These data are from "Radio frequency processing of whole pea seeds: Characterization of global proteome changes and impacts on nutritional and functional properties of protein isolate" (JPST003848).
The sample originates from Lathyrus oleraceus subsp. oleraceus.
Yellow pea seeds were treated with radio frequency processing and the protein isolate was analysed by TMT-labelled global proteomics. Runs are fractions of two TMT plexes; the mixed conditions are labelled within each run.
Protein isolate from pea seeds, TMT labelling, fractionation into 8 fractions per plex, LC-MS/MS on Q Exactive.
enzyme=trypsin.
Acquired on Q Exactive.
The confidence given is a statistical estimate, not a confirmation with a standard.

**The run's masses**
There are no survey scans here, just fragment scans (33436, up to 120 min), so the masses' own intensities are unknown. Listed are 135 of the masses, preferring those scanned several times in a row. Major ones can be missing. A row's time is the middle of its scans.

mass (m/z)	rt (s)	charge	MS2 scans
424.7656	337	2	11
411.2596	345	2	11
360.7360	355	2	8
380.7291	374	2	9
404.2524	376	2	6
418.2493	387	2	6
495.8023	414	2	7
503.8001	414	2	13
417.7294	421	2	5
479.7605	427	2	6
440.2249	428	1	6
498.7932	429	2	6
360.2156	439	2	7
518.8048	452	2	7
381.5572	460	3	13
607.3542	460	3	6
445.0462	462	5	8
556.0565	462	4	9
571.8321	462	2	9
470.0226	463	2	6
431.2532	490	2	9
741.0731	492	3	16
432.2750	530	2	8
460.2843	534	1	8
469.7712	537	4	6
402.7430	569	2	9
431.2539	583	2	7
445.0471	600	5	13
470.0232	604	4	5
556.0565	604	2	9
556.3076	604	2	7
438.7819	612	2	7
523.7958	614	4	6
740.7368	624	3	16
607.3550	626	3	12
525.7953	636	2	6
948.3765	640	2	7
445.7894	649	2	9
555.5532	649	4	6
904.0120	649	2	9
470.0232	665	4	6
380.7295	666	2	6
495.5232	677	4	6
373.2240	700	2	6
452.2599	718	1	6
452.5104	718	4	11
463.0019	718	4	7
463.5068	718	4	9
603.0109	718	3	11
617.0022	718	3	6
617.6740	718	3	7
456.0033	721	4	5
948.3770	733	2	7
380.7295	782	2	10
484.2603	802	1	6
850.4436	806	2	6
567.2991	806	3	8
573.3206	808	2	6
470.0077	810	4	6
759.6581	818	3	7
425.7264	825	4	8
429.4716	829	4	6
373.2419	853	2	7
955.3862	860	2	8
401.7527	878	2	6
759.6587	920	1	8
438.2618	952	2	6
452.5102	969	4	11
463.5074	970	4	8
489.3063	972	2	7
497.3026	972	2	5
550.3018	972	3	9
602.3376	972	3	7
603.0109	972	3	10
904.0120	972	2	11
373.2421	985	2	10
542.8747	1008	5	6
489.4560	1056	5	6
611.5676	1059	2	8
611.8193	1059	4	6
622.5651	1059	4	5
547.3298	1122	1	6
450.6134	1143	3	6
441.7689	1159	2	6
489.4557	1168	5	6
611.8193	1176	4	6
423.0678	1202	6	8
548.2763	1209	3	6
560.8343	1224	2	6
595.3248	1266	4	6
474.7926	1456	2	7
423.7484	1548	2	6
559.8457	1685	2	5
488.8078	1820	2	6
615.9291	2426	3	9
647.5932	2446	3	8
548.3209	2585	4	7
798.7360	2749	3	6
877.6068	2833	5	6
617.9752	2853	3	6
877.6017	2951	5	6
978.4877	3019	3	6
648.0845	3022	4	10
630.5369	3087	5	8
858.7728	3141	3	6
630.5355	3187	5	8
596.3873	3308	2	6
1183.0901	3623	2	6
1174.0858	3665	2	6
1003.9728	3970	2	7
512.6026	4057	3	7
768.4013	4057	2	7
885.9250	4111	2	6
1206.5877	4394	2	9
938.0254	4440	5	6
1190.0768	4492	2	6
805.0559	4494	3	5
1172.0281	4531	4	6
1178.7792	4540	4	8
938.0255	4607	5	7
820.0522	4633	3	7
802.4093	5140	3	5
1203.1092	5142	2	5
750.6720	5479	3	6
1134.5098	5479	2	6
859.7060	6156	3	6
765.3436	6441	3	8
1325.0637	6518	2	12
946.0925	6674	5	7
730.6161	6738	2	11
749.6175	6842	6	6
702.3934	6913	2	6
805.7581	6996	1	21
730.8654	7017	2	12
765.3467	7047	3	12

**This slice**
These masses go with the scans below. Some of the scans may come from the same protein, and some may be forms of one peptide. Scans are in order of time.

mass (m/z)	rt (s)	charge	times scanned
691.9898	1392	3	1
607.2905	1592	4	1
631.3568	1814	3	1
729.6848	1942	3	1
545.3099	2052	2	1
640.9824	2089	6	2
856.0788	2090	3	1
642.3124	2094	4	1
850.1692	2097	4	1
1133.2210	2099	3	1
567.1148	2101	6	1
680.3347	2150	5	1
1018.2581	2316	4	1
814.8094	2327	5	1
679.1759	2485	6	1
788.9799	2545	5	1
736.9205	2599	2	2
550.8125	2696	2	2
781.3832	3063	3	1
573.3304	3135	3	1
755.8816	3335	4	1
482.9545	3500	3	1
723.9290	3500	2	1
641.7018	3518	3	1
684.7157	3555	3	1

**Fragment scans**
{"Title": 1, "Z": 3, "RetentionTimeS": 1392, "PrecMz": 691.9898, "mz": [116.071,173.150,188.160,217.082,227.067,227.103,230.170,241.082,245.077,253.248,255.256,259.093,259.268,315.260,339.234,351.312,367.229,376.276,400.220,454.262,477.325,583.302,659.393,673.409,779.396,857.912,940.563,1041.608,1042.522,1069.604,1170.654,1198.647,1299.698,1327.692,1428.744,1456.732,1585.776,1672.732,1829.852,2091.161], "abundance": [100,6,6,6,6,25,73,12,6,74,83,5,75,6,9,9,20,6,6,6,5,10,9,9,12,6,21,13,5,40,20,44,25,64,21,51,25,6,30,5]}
Annotated peaks: y1 +P (116.071); b1 +[+229.1629]-H (367.229); b2 +S (454.262); b3 +E (583.302); b4 +K[+229.1629] (940.563); b5 +E (1069.604); b6 +E (1198.647); b7 +E (1327.692); b8 +E (1456.732); b9 +E (1585.776); b10 2+ +E (857.912); b11 +D (1829.852); y2-H2O (227.103); a1 (339.234); a5 (1041.608); a6 (1170.654); a7 (1299.698); a8 (1428.744); SE internal (217.082); ED-H2O internal (227.067); EE-H2O internal (241.082); ED internal (245.077); EE internal (259.093); tag ion (230.170)
Best candidate: [+229.1629]-HSEK[+229.1629]EEEEEEDEP [very high]

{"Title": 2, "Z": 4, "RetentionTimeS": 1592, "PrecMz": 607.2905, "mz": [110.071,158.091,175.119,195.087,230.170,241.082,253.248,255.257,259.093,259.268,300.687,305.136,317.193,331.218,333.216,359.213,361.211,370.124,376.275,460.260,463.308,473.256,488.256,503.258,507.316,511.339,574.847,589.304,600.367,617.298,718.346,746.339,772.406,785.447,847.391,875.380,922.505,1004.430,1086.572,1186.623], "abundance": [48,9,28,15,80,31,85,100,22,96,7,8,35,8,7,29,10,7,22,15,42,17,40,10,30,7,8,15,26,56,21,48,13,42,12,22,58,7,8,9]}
Annotated peaks: y1 +K[+229.1629] (376.275); y2 +S (463.308); y3 +H (600.367); y3 2+ (300.687); y5 +GQ (785.447); y6 +H (922.505); b1 +[+229.1629]-E (359.213); b2 +E (488.256); b3 +E (617.298); b4 +E (746.339); b5 +E (875.380); b6 +E (1004.430); a1 (331.218); a2 (460.260); a3 (589.304); a4 (718.346); a5 (847.391); HG internal (195.087); EE-H2O internal (241.082); EE internal (259.093); imm. H (110.071); tag ion (230.170)
Best candidate: [+229.1629]-EEEEEEEEEIHGQHSK[+229.1629] [very high]

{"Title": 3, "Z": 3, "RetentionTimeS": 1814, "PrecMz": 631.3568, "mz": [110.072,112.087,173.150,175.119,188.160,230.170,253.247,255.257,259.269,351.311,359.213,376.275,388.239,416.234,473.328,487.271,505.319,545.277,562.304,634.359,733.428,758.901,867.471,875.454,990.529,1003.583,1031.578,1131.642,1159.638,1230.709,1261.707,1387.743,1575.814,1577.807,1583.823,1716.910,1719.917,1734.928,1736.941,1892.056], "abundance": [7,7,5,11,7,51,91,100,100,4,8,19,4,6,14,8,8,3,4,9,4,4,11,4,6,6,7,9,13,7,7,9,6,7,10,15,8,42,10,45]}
Annotated peaks: y1 +K[+229.1629] (376.275); y2 +E (505.319); y3 +E (634.359); y4 +V (733.428); y6 +EQ (990.529); b2 +[+229.1629]-GE (416.234); b3 +E (545.277); b5 +K[+229.1629]E (1031.578); b6 +Q (1159.638); b8 +VE (1387.743); b9 2+ +E (758.901); a2 (388.239); a5 (1003.583); a6 (1131.642); parent (1892.056); tag ion (230.170)
Best candidate: [+229.1629]-GEEK[+229.1629]EQVEEK[+229.1629] [high]

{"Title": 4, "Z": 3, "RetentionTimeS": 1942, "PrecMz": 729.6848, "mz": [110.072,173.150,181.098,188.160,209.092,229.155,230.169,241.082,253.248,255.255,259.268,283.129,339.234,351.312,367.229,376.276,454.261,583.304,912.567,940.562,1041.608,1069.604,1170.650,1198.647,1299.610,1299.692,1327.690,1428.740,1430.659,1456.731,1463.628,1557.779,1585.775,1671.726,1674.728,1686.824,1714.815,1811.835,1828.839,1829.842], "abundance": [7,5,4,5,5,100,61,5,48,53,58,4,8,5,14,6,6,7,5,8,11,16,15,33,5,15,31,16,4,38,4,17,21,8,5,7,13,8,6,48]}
Compared with scan 1, this peptide measures about 113.09 Da heavier. Recurring here: that scan's b3, b4, b5, b6, b7, b8, b9 and b11. Shifted by that mass: that scan's y1 to 229.155 (y2 here).
Annotated peaks: y2 +PL (229.155); b1 +[+229.1629]-H (367.229); b2 +S (454.261); b3 +E (583.304); b4 +K[+229.1629] (940.562); b5 +E (1069.604); b6 +E (1198.647); b7 +E (1327.690); b8 +E (1456.731); b9 +E (1585.775); b10 +E (1714.815); b11 +D (1829.842); b11-H2O (1811.835); a1 (339.234); a4 (912.567); a5 (1041.608); a6 (1170.650); a7 (1299.692); a8 (1428.740); a9 (1557.779); a10 (1686.824); imm. H (110.072); tag ion (230.169)
Best candidate: [+229.1629]-HSEK[+229.1629]EEEEEEDEPL [very high]

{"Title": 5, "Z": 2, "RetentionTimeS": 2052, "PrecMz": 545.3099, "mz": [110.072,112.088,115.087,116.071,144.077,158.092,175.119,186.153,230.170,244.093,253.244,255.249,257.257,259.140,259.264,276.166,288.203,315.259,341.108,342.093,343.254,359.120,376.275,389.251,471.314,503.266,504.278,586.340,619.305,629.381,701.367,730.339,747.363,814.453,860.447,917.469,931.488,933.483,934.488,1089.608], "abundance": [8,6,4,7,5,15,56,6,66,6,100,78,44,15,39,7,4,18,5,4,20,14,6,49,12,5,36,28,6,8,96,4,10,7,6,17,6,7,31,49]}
Annotated peaks: y1 +R (175.119); y2 +T (276.166); y3 +I (389.251); y4 +D (504.278); y5 +D (619.305); y6 +Q (747.363); b1 +[+229.1629]-I (343.254); b2 +Q (471.314); b3 +D (586.340); b4 +D (701.367); b5 +I (814.453); y1-NH3 (158.092); y2-NH3 (259.140); y6-NH3 (730.339); a1 (315.259); parent (1089.608); QD internal (244.093); QDD internal (359.120); imm. R-NH3 (112.088); tag ion (230.170)
Best candidate: [+229.1629]-IQDDITR [very high]

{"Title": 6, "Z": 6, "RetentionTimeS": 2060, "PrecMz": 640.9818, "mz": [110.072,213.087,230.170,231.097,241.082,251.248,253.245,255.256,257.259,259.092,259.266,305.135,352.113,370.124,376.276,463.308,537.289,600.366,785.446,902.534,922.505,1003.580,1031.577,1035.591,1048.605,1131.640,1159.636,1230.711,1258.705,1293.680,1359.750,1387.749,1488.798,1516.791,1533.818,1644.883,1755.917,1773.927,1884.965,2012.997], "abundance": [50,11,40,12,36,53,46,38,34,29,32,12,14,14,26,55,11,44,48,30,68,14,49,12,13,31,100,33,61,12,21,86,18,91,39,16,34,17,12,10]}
Against scan 2, the neutral mass is about 1414.71 Da heavier. The peaks in common include scan 2's y1, y2, y3, y5 and y6. Moved by the same mass: that scan's b1 to 1773.927 (b11 here).
Annotated peaks: y1 +K[+229.1629] (376.276); y2 +S (463.308); y3 +H (600.366); y5 +GQ (785.446); y6 +H (922.505); y7 +I (1035.591); y9 +EE (1293.680); b10 (1644.883); b11 +E (1773.927); b11-H2O (1755.917); b12-H2O (1884.965); imm. H (110.072); tag ion (230.170)
Best candidate: GEEK[+229.1629]EQVEEK[+229.1629]EEEEEEEEEIHGQHSK[+229.1629] [high]

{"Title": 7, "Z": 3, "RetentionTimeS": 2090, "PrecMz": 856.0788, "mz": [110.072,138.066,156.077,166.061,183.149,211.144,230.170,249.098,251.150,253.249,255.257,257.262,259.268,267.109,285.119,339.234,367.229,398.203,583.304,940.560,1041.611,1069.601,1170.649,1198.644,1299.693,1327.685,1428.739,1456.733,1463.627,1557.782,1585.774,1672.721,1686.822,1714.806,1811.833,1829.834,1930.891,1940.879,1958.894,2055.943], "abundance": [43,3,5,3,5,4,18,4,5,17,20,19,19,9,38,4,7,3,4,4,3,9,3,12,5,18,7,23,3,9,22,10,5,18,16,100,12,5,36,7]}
Compared with scan 4, this peptide measures about 379.18 Da heavier. Shared peaks include scan 4's b4, b5, b6, b7, b8, b9, b10 and b11.
Annotated peaks: y2 +HE (285.119); y3 +I (398.203); b1 +[+229.1629]-H (367.229); b3 +SE (583.304); b4 +K[+229.1629] (940.560); b5 +E (1069.601); b6 +E (1198.644); b7 +E (1327.685); b8 +E (1456.733); b9 +E (1585.774); b10 +E (1714.806); b11 +D (1829.834); b12 +E (1958.894); b13 +P (2055.943); y2-H2O (267.109); b11-H2O (1811.833); b12-H2O (1940.879); a1 (339.234); a5 (1041.611); a6 (1170.649); a7 (1299.693); a8 (1428.739); a9 (1557.782); a10 (1686.822); a12 (1930.891); PL-CO internal (183.149); PL internal (211.144); IH internal (251.150); imm. H (110.072); tag ion (230.170)
Best candidate: [+229.1629]-HSEK[+229.1629]EEEEEEDEPLIHE [very high]

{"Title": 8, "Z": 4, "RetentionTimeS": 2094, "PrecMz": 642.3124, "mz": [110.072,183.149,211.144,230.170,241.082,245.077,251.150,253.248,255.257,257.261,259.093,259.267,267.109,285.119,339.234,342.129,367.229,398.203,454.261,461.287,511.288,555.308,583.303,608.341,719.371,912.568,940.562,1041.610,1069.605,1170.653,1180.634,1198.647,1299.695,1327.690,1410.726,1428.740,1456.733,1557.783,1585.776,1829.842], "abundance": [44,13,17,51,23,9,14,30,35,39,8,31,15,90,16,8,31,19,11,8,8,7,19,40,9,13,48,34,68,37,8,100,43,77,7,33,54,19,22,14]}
The same neutral mass as scan 7, in a different charge state and at about the same time. The peaks in common include that scan's b5, b6, b7, b8, b9, b11, y2 and y3.
Annotated peaks: y2 +HE (285.119); y3 +I (398.203); y4 +L (511.288); y5 +P (608.341); b1 +[+229.1629]-H (367.229); b2 +S (454.261); b3 +E (583.303); b4 +K[+229.1629] (940.562); b5 +E (1069.605); b6 +E (1198.647); b7 +E (1327.690); b8 +E (1456.733); b9 +E (1585.776); b11 +ED (1829.842); y2-H2O (267.109); y6-H2O (719.371); b6-H2O (1180.634); a1 (339.234); a3 (555.308); a4 (912.568); a5 (1041.610); a6 (1170.653); a7 (1299.695); a8 (1428.740); a9 (1557.783); PL-CO internal (183.149); PL internal (211.144); EE-H2O internal (241.082); ED internal (245.077); IH internal (251.150); EE internal (259.093); DEP internal (342.129); PLIH internal (461.287); imm. H (110.072); tag ion (230.170)
Best candidate: [+229.1629]-HSEK[+229.1629]EEEEEEDEPLIHE [very high]

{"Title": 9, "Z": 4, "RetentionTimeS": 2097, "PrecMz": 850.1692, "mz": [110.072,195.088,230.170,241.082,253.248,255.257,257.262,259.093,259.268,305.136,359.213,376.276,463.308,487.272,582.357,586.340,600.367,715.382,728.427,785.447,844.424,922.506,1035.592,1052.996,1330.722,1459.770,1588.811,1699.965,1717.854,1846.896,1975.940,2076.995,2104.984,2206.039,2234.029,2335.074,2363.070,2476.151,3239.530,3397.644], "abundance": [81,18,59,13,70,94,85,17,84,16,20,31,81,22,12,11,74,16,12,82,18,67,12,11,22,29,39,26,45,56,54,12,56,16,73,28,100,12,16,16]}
Relative to scan 6, this peptide measures about 443.20 Da lighter. Shared peaks include that scan's y1, y2, y3, y5, y6 and y7. Shifted by that mass: scan 6's b11 to 1330.722 (b7 here).
Annotated peaks: y1 +K[+229.1629] (376.276); y2 +S (463.308); y3 +H (600.367); y4 +Q (728.427); y5 +G (785.447); y6 +H (922.506); y7 +I (1035.592); b1 +[+229.1629]-E (359.213); b2 +Q (487.272); b3 +V (586.340); b4 +E (715.382); b5 +E (844.424); b7 +K[+229.1629]E (1330.722); b8 +E (1459.770); b9 +E (1588.811); b10 +E (1717.854); b11 +E (1846.896); b12 +E (1975.940); b13 +E (2104.984); b13 2+ (1052.996); b14 +E (2234.029); b15 +E (2363.070); b16 +I (2476.151); y3-H2O (582.357); a13 (2076.995); a14 (2206.039); a15 (2335.074); parent (3397.644); HG internal (195.088); EE-H2O internal (241.082); EE internal (259.093); imm. H (110.072); tag ion (230.170)
Best candidate: [+229.1629]-EQVEEK[+229.1629]EEEEEEEEEIHGQHSK[+229.1629] [very high]

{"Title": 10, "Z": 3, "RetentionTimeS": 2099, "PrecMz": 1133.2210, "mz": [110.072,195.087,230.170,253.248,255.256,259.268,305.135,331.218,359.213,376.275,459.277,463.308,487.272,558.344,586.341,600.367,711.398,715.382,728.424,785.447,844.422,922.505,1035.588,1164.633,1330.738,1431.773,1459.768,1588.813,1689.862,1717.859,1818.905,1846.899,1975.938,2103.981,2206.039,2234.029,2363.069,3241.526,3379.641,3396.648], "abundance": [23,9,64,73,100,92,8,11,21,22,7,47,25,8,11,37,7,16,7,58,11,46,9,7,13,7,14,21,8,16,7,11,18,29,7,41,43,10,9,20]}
The same neutral mass as scan 9, at another charge and at about the same time. The peaks in common include that scan's b15, y1, y2, y3, y4, y5, y6 and y7.
Annotated peaks: y1 +K[+229.1629] (376.275); y2 +S (463.308); y3 +H (600.367); y4 +Q (728.424); y5 +G (785.447); y6 +H (922.505); y7 +I (1035.588); y8 +E (1164.633); b1 +[+229.1629]-E (359.213); b2 +Q (487.272); b3 +V (586.341); b4 +E (715.382); b5 +E (844.422); b7 +K[+229.1629]E (1330.738); b8 +E (1459.768); b9 +E (1588.813); b10 +E (1717.859); b11 +E (1846.899); b12 +E (1975.938); b14 +EE (2234.029); b15 +E (2363.069); y4-NH3 (711.398); a1 (331.218); a2 (459.277); a3 (558.344); a8 (1431.773); a10 (1689.862); a11 (1818.905); a14 (2206.039); HG internal (195.087); imm. H (110.072); tag ion (230.170)
Best candidate: [+229.1629]-EQVEEK[+229.1629]EEEEEEEEEIHGQHSK[+229.1629] [very high]

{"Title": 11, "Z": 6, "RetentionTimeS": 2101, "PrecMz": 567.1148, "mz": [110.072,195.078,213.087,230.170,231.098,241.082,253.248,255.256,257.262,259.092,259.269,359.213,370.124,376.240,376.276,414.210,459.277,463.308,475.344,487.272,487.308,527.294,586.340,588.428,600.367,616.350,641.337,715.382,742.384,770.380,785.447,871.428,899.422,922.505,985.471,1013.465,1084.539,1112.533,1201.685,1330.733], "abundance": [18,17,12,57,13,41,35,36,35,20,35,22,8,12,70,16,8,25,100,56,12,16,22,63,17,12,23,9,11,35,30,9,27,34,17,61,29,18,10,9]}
The same neutral mass as scan 9, at another charge and at about the same time. The peaks in common include scan 9's b3, b4, b7, y1, y2, y3, y5 and y6.
Annotated peaks: y1 +K[+229.1629] (376.276); y2 +S (463.308); y3 +H (600.367); y5 +GQ (785.447); y6 +H (922.505); b1 +[+229.1629]-E (359.213); b2 +Q (487.272); b3 +V (586.340); b4 +E (715.382); b6 +EK[+229.1629] (1201.685); b7 +E (1330.733); a2 (459.277); EEK[+229.1629] internal (616.350); imm. H (110.072); tag ion (230.170)
Best candidate: [+229.1629]-EQVEEK[+229.1629]EEEEEEEEEIHGQHSK[+229.1629] [very high]

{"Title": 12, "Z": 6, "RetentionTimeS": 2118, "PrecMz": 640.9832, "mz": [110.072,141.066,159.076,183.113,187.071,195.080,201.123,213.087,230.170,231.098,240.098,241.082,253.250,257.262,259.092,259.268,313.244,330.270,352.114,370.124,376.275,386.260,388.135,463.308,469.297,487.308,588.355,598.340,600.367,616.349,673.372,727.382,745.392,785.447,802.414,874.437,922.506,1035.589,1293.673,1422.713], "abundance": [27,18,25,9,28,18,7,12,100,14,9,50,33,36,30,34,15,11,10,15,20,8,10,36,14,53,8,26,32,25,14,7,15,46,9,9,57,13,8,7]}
Same precursor as scan 6. Recurring here: scan 6's y1, y2, y3, y5, y6, y7 and y9.
Annotated peaks: y1 +K[+229.1629] (376.275); y2 +S (463.308); y3 +H (600.367); y5 +GQ (785.447); y6 +H (922.506); y7 +I (1035.589); y9 +EE (1293.673); y10 +E (1422.713); b2 +GE (187.071); b4 +EK[+229.1629] (673.372); b5 +E (802.414); a2 (159.076); EEE-H2O internal (370.124); EEE internal (388.135); EEK[+229.1629]-H2O internal (598.340); EEK[+229.1629] internal (616.349); EEK[+229.1629]E internal (745.392); imm. H (110.072); tag ion (230.170)
Best candidate: GEEK[+229.1629]EQVEEK[+229.1629]EEEEEEEEEIHGQHSK[+229.1629] [high]

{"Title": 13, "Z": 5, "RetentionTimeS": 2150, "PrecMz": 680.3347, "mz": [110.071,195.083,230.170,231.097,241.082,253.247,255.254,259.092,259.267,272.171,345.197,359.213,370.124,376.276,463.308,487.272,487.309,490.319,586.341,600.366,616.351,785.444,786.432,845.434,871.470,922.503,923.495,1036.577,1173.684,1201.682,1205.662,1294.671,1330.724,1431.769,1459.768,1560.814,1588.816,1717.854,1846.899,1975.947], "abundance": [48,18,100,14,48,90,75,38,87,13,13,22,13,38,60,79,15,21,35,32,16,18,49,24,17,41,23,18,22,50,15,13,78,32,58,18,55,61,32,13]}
The same neutral mass as scan 10, at another charge. Recurring here: that scan's b10, b11, b12, y1, y2, y3, y5 and y6.
Annotated peaks: y1 +K[+229.1629] (376.276); y2 +S (463.308); y3 +H (600.366); y5 +GQ (785.444); y6 +H (922.503); b1 +[+229.1629]-E (359.213); b2 +Q (487.272); b3 +V (586.341); b6 +EEK[+229.1629] (1201.682); b7 +E (1330.724); b8 +E (1459.768); b9 +E (1588.816); b10 +E (1717.854); b11 +E (1846.899); b12 +E (1975.947); a6 (1173.684); a8 (1431.769); a9 (1560.814); EE-CO internal (231.097); EE-H2O internal (241.082); EE internal (259.092); EK[+229.1629] internal (487.309); EEK[+229.1629] internal (616.351); imm. H (110.071); tag ion (230.170)
Best candidate: [+229.1629]-EQVEEK[+229.1629]EEEEEEEEEIHGQHSK[+229.1629] [very high]

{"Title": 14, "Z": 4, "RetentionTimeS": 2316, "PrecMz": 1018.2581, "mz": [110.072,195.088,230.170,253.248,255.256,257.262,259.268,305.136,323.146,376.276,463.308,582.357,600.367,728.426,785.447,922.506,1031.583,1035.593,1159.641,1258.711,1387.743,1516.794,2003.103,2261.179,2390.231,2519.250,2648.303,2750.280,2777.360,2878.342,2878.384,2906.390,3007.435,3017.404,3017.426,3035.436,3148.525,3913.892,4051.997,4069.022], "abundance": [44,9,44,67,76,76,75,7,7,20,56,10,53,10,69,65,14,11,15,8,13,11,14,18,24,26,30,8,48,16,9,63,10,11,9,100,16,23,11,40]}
Relative to scan 12, this peptide measures about 229.15 Da heavier. Recurring here: scan 12's y1, y2, y3, y5, y6 and y7. Moved by the same mass: scan 12's b5 to 1031.583.
Annotated peaks: y1 +K[+229.1629] (376.276); y2 +S (463.308); y3 +H (600.367); y4 +Q (728.426); y5 +G (785.447); y6 +H (922.506); y7 +I (1035.593); b5 (1031.583); b6 +Q (1159.641); b7 +V (1258.711); b8 +E (1387.743); b9 +E (1516.794); b11 +K[+229.1629]E (2003.103); b13 +EE (2261.179); b14 +E (2390.231); b15 +E (2519.250); b16 +E (2648.303); b17 +E (2777.360); b18 +E (2906.390); b19 +E (3035.436); b20 +I (3148.525); y3-H2O (582.357); b19-H2O (3017.426); a18 (2878.384); a19 (3007.435); HG internal (195.088); HGQ internal (323.146); imm. H (110.072); tag ion (230.170)
Best candidate: [+229.1629]-GEEK[+229.1629]EQVEEK[+229.1629]EEEEEEEEEIHGQHSK[+229.1629] [very high]

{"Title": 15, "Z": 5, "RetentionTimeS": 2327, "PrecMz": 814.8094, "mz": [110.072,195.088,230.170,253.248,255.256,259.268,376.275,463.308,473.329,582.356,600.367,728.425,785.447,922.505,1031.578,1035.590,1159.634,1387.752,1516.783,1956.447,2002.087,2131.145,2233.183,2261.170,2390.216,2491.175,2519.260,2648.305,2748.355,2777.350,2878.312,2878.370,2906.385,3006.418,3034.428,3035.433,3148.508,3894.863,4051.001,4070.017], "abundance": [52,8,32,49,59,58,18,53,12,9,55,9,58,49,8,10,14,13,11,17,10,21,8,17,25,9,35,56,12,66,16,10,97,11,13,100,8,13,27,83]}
The same neutral mass as scan 14, in a different charge state and at about the same time. The peaks in common include scan 14's b20, y1, y2, y3, y4, y5, y6 and y7.
Annotated peaks: y1 +K[+229.1629] (376.275); y2 +S (463.308); y3 +H (600.367); y4 +Q (728.425); y5 +G (785.447); y6 +H (922.505); y7 +I (1035.590); b5 (1031.578); b6 +Q (1159.634); b8 +VE (1387.752); b9 +E (1516.783); b13 (2261.170); b14 +E (2390.216); b15 +E (2519.260); b16 +E (2648.305); b17 +E (2777.350); b18 +E (2906.385); b19 +E (3035.433); b20 +I (3148.508); y3-H2O (582.356); a13 (2233.183); parent (4070.017); HG internal (195.088); imm. H (110.072); tag ion (230.170)
Best candidate: [+229.1629]-GEEK[+229.1629]EQVEEK[+229.1629]EEEEEEEEEIHGQHSK[+229.1629] [very high]

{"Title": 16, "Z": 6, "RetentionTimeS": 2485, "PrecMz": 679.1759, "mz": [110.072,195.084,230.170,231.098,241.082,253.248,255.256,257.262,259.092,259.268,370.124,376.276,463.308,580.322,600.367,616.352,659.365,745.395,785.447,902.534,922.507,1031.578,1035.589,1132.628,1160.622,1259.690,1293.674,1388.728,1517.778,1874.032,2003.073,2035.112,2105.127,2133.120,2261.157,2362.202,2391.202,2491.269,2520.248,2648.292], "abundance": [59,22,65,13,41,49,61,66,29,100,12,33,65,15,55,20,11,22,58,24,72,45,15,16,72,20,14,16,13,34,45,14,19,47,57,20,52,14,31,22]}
The same neutral mass as scan 15, in a different charge state, but 3 min later. Shared peaks include that scan's b13, b16, y1, y2, y3, y5, y6 and y7.
Annotated peaks: y1 +K[+229.1629] (376.276); y2 +S (463.308); y3 +H (600.367); y5 +GQ (785.447); y6 +H (922.507); y7 +I (1035.589); y9 +EE (1293.674); b4 (902.534); b5 +E (1031.578); b6 2+ +Q (580.322); b10 (1874.032); b11 +E (2003.073); b13 +EE (2261.157); b16 +EEE (2648.292); EE-CO internal (231.098); EE-H2O internal (241.082); EE internal (259.092); EEK[+229.1629] internal (616.352); EEK[+229.1629]E internal (745.395); imm. H (110.072); tag ion (230.170)
Best candidate: [+229.1629]-GEEK[+229.1629]EQVEEK[+229.1629]EEEEEEEEEIHGQHSK[+229.1629] [very high]

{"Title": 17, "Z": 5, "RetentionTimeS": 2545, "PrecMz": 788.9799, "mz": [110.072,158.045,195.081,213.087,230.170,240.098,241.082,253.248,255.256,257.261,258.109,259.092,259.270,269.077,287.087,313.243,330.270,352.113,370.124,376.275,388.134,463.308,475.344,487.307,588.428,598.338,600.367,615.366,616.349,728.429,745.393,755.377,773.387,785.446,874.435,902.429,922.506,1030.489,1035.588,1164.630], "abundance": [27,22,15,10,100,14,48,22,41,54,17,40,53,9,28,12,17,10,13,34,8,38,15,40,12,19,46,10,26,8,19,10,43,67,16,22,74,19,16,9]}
Annotated peaks: y1 +K[+229.1629] (376.275); y2 +S (463.308); y3 +H (600.367); y4 +Q (728.429); y5 +G (785.446); y6 +H (922.506); y7 +I (1035.588); y8 +E (1164.630); b4 (773.387); b5 +E (902.429); b6 +Q (1030.489); b4-H2O (755.377); a4 (745.393); a5 (874.435); EEE-H2O internal (370.124); EEE internal (388.134); EEK[+229.1629]-H2O internal (598.338); EEK[+229.1629] internal (616.349); imm. H (110.072); tag ion (230.170)
Best candidate: [+229.1629]-GEEK[+100.0160]EQVEEK[+229.1629]EEEEEEEEEIHGQHSK[+229.1629] [very low]

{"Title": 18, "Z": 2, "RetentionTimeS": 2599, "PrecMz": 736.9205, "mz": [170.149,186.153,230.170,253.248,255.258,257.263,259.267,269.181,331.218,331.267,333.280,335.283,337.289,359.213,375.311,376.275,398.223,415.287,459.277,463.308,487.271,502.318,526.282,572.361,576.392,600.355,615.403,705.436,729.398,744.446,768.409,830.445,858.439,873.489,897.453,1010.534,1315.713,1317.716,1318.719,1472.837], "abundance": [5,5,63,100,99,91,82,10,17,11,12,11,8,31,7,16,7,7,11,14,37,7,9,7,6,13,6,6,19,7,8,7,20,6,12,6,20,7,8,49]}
Annotated peaks: y1 +K[+229.1629] (376.275); y2 +S (463.308); y3 +I (576.392); y4 +E (705.436); b4 (768.409); b5 +E (897.453); b6 +I (1010.534); parent (1472.837); tag ion (230.170)
Best candidate: [+229.1629]-YVFEEISK[+229.1629] [low]

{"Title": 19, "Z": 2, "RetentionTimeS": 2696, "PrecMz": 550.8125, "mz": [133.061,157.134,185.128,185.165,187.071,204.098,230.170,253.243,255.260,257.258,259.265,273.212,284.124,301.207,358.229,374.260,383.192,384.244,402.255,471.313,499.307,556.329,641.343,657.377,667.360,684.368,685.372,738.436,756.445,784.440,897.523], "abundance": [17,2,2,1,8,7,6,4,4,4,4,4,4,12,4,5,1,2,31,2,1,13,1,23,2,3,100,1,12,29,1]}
Annotated peaks: y1 +N (133.061); y2 +A (204.098); b1 +[+229.1629]-A (301.207); b2 +T (402.255); b3 +P (499.307); b4 +G (556.329); b5 +E (685.372); b6 +V (784.440); b7 +L (897.523); y2-NH3 (187.071); b2-H2O (384.244); b5-H2O (667.360); a1 (273.212); a2 (374.260); a3 (471.313); a5 (657.377); a6 (756.445); LA-CO internal (157.134); LA internal (185.128); PGE internal (284.124); PGEV internal (383.192); tag ion (230.170)
Best candidate: [+229.1629]-ATPGEVLAN [very high]

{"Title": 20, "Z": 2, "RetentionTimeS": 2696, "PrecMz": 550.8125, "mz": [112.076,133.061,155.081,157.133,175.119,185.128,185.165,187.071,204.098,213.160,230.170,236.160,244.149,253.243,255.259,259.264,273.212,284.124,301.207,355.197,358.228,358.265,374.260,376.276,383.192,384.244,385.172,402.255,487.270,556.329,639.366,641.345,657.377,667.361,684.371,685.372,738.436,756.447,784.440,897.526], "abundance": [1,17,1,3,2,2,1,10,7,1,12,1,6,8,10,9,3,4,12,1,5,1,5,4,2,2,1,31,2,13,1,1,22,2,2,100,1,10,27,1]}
The same precursor as scan 19 and at about the same time. Shared peaks include that scan's b1, b2, b4, b5, b6, b7, y1 and y2.
Annotated peaks: y1 +N (133.061); y2 +A (204.098); b1 +[+229.1629]-A (301.207); b2 +T (402.255); b4 +PG (556.329); b5 +E (685.372); b6 +V (784.440); b7 +L (897.526); y2-NH3 (187.071); b2-H2O (384.244); b5-H2O (667.361); a1 (273.212); a2 (374.260); a5 (657.377); a6 (756.447); PG internal (155.081); LA-CO internal (157.133); LA internal (185.128); VL-CO internal (185.165); VL internal (213.160); PGE internal (284.124); PGEV internal (383.192); TPGE internal (385.172); tag ion (230.170)
Best candidate: [+229.1629]-ATPGEVLAN [very high]

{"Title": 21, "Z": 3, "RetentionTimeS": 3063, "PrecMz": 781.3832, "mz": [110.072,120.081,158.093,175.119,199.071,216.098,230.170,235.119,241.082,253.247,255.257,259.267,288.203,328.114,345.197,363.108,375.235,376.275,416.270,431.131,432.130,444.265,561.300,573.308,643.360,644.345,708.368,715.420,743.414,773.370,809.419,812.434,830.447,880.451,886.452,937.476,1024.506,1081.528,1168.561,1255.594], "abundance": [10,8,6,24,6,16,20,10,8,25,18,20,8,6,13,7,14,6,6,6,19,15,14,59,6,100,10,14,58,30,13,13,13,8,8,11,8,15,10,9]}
Annotated peaks: y1 +R (175.119); y2 +L (288.203); y3 +S (375.235); y5 +GE (561.300); y6 +F (708.368); y7 +T (809.419); y8 +A (880.451); y9 +G (937.476); y10 +S (1024.506); y11 +G (1081.528); y12 +S (1168.561); y13 +S (1255.594); b1 +[+229.1629]-D (345.197); b2 +V (444.265); b3 +E (573.308); b4 +A (644.345); b5 +V (743.414); b6 +S (830.447); y1-NH3 (158.093); b6-H2O (812.434); a2 (416.270); a5 (715.420); SQ internal (216.098); imm. F (120.081); tag ion (230.170)
Best candidate: [+229.1629]-DVEAVSQESSGSGATFGESLR [very high]

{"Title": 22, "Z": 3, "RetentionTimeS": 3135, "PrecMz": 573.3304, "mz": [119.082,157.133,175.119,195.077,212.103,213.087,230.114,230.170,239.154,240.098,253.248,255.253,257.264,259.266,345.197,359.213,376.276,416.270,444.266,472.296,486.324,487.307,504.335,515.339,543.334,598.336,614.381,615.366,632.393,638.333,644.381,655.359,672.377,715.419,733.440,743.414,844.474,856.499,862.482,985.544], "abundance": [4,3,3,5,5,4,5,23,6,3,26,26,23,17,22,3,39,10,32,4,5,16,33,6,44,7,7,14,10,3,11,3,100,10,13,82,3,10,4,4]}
Annotated peaks: y1 +K[+229.1629] (376.276); y2 +Q (504.335); y3 +Q (632.393); y4 +T (733.440); y5 +E (862.482); b1 +[+229.1629]-D (345.197); b2 +V (444.266); b3 +V (543.334); b4 +E (672.377); b5 +A (743.414); b6 +I (856.499); b7 +E (985.544); y2-H2O (486.324); y2-NH3 (487.307); y3-H2O (614.381); y3-NH3 (615.366); y5-H2O (844.474); a2 (416.270); a3 (515.339); a4 (644.381); a5 (715.419); TQ-H2O internal (212.103); TQ internal (230.114); tag ion (230.170)
Best candidate: [+229.1629]-DVVEAIETQQK[+229.1629] [very high]

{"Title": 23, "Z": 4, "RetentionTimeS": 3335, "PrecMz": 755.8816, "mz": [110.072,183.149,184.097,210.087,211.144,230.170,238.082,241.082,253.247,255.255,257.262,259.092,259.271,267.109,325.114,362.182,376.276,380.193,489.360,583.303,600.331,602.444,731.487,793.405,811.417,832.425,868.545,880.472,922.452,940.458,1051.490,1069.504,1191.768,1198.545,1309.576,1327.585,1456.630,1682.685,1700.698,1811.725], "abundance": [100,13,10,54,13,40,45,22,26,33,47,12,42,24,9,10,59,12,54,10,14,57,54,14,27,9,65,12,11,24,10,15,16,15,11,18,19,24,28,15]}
Annotated peaks: y1 +K[+229.1629] (376.276); y2 +I (489.360); y3 +I (602.444); y4 +E (731.487); y5 +H (868.545); y8 +PLI (1191.768); b3 +[+229.1629]-HSE (583.303); b4 +K[+100.0160] (811.417); b5 +E (940.458); b6 +E (1069.504); b7 +E (1198.545); b8 +E (1327.585); b9 +E (1456.630); b11 +ED (1700.698); b4-H2O (793.405); b5-H2O (922.452); b6-H2O (1051.490); b8-H2O (1309.576); b11-H2O (1682.685); b12-H2O (1811.725); PL-CO internal (183.149); PL internal (211.144); EE-H2O internal (241.082); EE internal (259.092); HE internal (267.109); IHE-H2O internal (362.182); IHE internal (380.193); imm. H (110.072); tag ion (230.170)
Best candidate: [+229.1629]-HSEK[+100.0160]EEEEEEDEPLIHEIIK[+229.1629] [high]

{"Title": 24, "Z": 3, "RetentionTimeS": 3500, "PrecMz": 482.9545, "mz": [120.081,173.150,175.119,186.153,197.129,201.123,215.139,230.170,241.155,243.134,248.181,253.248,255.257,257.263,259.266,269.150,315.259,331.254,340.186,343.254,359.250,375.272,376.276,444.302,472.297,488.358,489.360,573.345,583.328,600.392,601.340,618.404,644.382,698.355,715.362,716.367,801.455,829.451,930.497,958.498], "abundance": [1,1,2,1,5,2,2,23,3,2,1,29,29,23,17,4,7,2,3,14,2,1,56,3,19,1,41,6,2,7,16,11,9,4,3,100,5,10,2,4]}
Annotated peaks: y1 +K[+229.1629] (376.276); y2 +L (489.360); y3 +E (618.404); b1 +[+229.1629]-L (343.254); b2 +E (472.297); b3 +E (601.340); b4 +D (716.367); b5 +L (829.451); b6 +E (958.498); y1-NH3 (359.250); y3-H2O (600.392); b3-H2O (583.328); b4-H2O (698.355); a1 (315.259); a2 (444.302); a3 (573.345); a5 (801.455); a6 (930.497); LE-CO internal (215.139); LE internal (243.134); tag ion (230.170)
Best candidate: [+229.1629]-LEEDLELK[+229.1629] [very high]

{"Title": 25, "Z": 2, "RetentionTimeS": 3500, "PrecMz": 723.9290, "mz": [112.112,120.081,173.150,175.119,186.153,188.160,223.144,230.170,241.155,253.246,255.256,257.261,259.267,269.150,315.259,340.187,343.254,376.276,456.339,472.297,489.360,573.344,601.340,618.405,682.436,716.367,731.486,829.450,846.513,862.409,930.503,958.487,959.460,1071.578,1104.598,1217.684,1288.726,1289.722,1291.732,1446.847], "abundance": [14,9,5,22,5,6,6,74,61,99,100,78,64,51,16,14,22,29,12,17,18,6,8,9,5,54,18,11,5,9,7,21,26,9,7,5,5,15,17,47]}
Same neutral mass as scan 24, in a different charge state and at about the same time. Recurring here: scan 24's b2, b3, b4, b5, b6, y1, y2 and y3.
Annotated peaks: y1 +K[+229.1629] (376.276); y2 +L (489.360); y3 +E (618.405); y4 +L (731.486); y5 +D (846.513); y7 +EE (1104.598); b1 +[+229.1629]-L (343.254); b2 +E (472.297); b3 +E (601.340); b4 +D (716.367); b5 +L (829.450); b6 +E (958.487); b7 +L (1071.578); a1 (315.259); a3 (573.344); a6 (930.503); parent (1446.847); tag ion (230.170)
Best candidate: [+229.1629]-LEEDLELK[+229.1629] [very high]

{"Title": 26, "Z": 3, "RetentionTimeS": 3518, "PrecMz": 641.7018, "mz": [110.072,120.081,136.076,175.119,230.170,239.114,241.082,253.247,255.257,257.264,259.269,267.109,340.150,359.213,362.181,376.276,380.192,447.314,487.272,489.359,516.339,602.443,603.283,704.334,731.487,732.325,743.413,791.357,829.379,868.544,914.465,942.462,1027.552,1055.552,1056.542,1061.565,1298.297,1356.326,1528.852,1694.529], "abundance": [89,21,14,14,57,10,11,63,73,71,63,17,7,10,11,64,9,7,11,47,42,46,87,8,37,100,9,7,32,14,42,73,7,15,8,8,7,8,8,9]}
Against scan 23, this peptide measures about 1097.41 Da lighter. Shared peaks include scan 23's y1, y2, y3, y4 and y5. Moved by the same mass: that scan's b9 to 359.213 (b1 here), b11 to 603.283 (b3 here).
Annotated peaks: y1 +K[+229.1629] (376.276); y2 +I (489.359); y3 +I (602.443); y4 +E (731.487); y5 +H (868.544); b1 +[+229.1629]-E (359.213); b3 +ED (603.283); b4 +E (732.325); b5 +P (829.379); b6 +L (942.462); b7 +I (1055.552); a4 (704.334); a6 (914.465); a7 (1027.552); HE-CO internal (239.114); HE internal (267.109); IHE-H2O internal (362.181); IHE internal (380.192); imm. H (110.072); tag ion (230.170)
Best candidate: [+229.1629]-EEDEPLIHEIIK[+229.1629] [very high]

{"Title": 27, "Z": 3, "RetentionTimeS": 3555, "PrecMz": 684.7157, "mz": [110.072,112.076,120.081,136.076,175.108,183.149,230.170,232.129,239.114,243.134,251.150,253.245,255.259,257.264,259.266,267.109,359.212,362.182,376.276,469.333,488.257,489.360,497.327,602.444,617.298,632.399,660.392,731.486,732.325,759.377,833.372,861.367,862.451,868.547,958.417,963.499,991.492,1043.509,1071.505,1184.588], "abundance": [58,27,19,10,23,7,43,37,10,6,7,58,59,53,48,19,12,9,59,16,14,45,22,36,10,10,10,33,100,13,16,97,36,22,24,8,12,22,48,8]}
Relative to scan 26, this peptide measures about 129.04 Da heavier. The peaks in common include scan 26's b1, y1, y2, y3, y4 and y5. Moved by the same mass: scan 26's b3 to 732.325 (b4 here), b4 to 861.367 (b5 here), b5 to 958.417 (b6 here), b6 to 1071.505 (b7 here), b7 to 1184.588 (b8 here).
Annotated peaks: y1 +K[+229.1629] (376.276); y2 +I (489.360); y3 +I (602.444); y4 +E (731.486); y5 +H (868.547); b1 +[+229.1629]-E (359.212); b2 +E (488.257); b3 +E (617.298); b4 +D (732.325); b5 +E (861.367); b6 +P (958.417); b7 +L (1071.505); b8 +I (1184.588); a5 (833.372); a7 (1043.509); HE-CO internal (239.114); EI internal (243.134); IH internal (251.150); HE internal (267.109); imm. H (110.072); tag ion (230.170)
Best candidate: [+229.1629]-EEEDEPLIHEIIK[+229.1629] [very high]

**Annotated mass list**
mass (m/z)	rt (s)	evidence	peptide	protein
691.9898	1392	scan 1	[+229.1629]-HSEK[+229.1629]EEEEEEDEP	Cupin type-1 domain-containing protein (A0A9D4W4Y0)
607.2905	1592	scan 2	[+229.1629]-EEEEEEEEEIHGQHSK[+229.1629]	Cupin type-1 domain-containing protein (A0A9D4W4Y0)
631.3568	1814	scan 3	[+229.1629]-GEEK[+229.1629]EQVEEK[+229.1629]	Cupin type-1 domain-containing protein (A0A9D4W4Y0)
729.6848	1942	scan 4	[+229.1629]-HSEK[+229.1629]EEEEEEDEPL	Cupin type-1 domain-containing protein (A0A9D4W4Y0)
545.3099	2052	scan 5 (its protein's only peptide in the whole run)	[+229.1629]-IQDDITR	Ubiquitin carboxyl-terminal hydrolase (A0A9D5AXF6) (rests on one peptide)
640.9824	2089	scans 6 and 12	GEEK[+229.1629]EQVEEK[+229.1629]EEEEEEEEEIHGQHSK[+229.1629]	Cupin type-1 domain-containing protein (A0A9D4W4Y0)
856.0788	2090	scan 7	[+229.1629]-HSEK[+229.1629]EEEEEEDEPLIHE	Cupin type-1 domain-containing protein (A0A9D4W4Y0)
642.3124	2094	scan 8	[+229.1629]-HSEK[+229.1629]EEEEEEDEPLIHE	Cupin type-1 domain-containing protein (A0A9D4W4Y0)
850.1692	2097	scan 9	[+229.1629]-EQVEEK[+229.1629]EEEEEEEEEIHGQHSK[+229.1629]	Cupin type-1 domain-containing protein (A0A9D4W4Y0)
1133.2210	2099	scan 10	[+229.1629]-EQVEEK[+229.1629]EEEEEEEEEIHGQHSK[+229.1629]	Cupin type-1 domain-containing protein (A0A9D4W4Y0)
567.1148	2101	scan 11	[+229.1629]-EQVEEK[+229.1629]EEEEEEEEEIHGQHSK[+229.1629]	Cupin type-1 domain-containing protein (A0A9D4W4Y0)
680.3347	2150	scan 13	[+229.1629]-EQVEEK[+229.1629]EEEEEEEEEIHGQHSK[+229.1629]	Cupin type-1 domain-containing protein (A0A9D4W4Y0)
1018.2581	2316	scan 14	[+229.1629]-GEEK[+229.1629]EQVEEK[+229.1629]EEEEEEEEEIHGQHSK[+229.1629]	Cupin type-1 domain-containing protein (A0A9D4W4Y0)
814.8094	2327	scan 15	[+229.1629]-GEEK[+229.1629]EQVEEK[+229.1629]EEEEEEEEEIHGQHSK[+229.1629]	Cupin type-1 domain-containing protein (A0A9D4W4Y0)
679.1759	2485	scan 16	[+229.1629]-GEEK[+229.1629]EQVEEK[+229.1629]EEEEEEEEEIHGQHSK[+229.1629]	Cupin type-1 domain-containing protein (A0A9D4W4Y0)
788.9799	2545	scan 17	[+229.1629]-GEEK[+100.0160]EQVEEK[+229.1629]EEEEEEEEEIHGQHSK[+229.1629] (only a guess)	Cupin type-1 domain-containing protein (A0A9D4W4Y0), if the peptide is right
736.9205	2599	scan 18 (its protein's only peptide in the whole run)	[+229.1629]-YVFEEISK[+229.1629] (uncertain)	F-box/LRR-repeat protein (A0A9D4VZL3), if the peptide is right (rests on one peptide)
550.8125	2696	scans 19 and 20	[+229.1629]-ATPGEVLAN	Cupin type-1 domain-containing protein (A0A9D4W4Y0)
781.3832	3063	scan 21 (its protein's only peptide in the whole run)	[+229.1629]-DVEAVSQESSGSGATFGESLR	HECT-type E3 ubiquitin transferase (A0A9D4YBI5) (rests on one peptide)
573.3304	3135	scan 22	[+229.1629]-DVVEAIETQQK[+229.1629]	ATP synthase 24 kDa subunit, mitochondrial (A0A9D4VI41)
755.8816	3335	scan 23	[+229.1629]-HSEK[+100.0160]EEEEEEDEPLIHEIIK[+229.1629]	Cupin type-1 domain-containing protein (A0A9D4W4Y0)
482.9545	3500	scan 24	[+229.1629]-LEEDLELK[+229.1629]	ATP synthase 24 kDa subunit, mitochondrial (A0A9D4VI41)
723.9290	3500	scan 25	[+229.1629]-LEEDLELK[+229.1629]	ATP synthase 24 kDa subunit, mitochondrial (A0A9D4VI41)
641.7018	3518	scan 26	[+229.1629]-EEDEPLIHEIIK[+229.1629]	Cupin type-1 domain-containing protein (A0A9D4W4Y0)
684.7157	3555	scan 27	[+229.1629]-EEEDEPLIHEIIK[+229.1629]	Cupin type-1 domain-containing protein (A0A9D4W4Y0)

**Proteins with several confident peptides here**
- Scans 1, 2, 3, 4, 6, 7, 8, 9, 10, 11, 12, 13, 14, 15, 16, 19, 20, 23, 26 and 27: 11 peptides of Cupin type-1 domain-containing protein (KIW84_061704, A0A9D4W4Y0). These scans cover residues 330-349, 366-391 and 537-545 of its 572 residues. Scan 17 may belong here too.
- Scans 22, 24 and 25: 2 peptides of ATP synthase 24 kDa subunit, mitochondrial (KIW84_071369, A0A9D4VI41). These scans cover residues 277-284 and 296-306 of its 328 residues.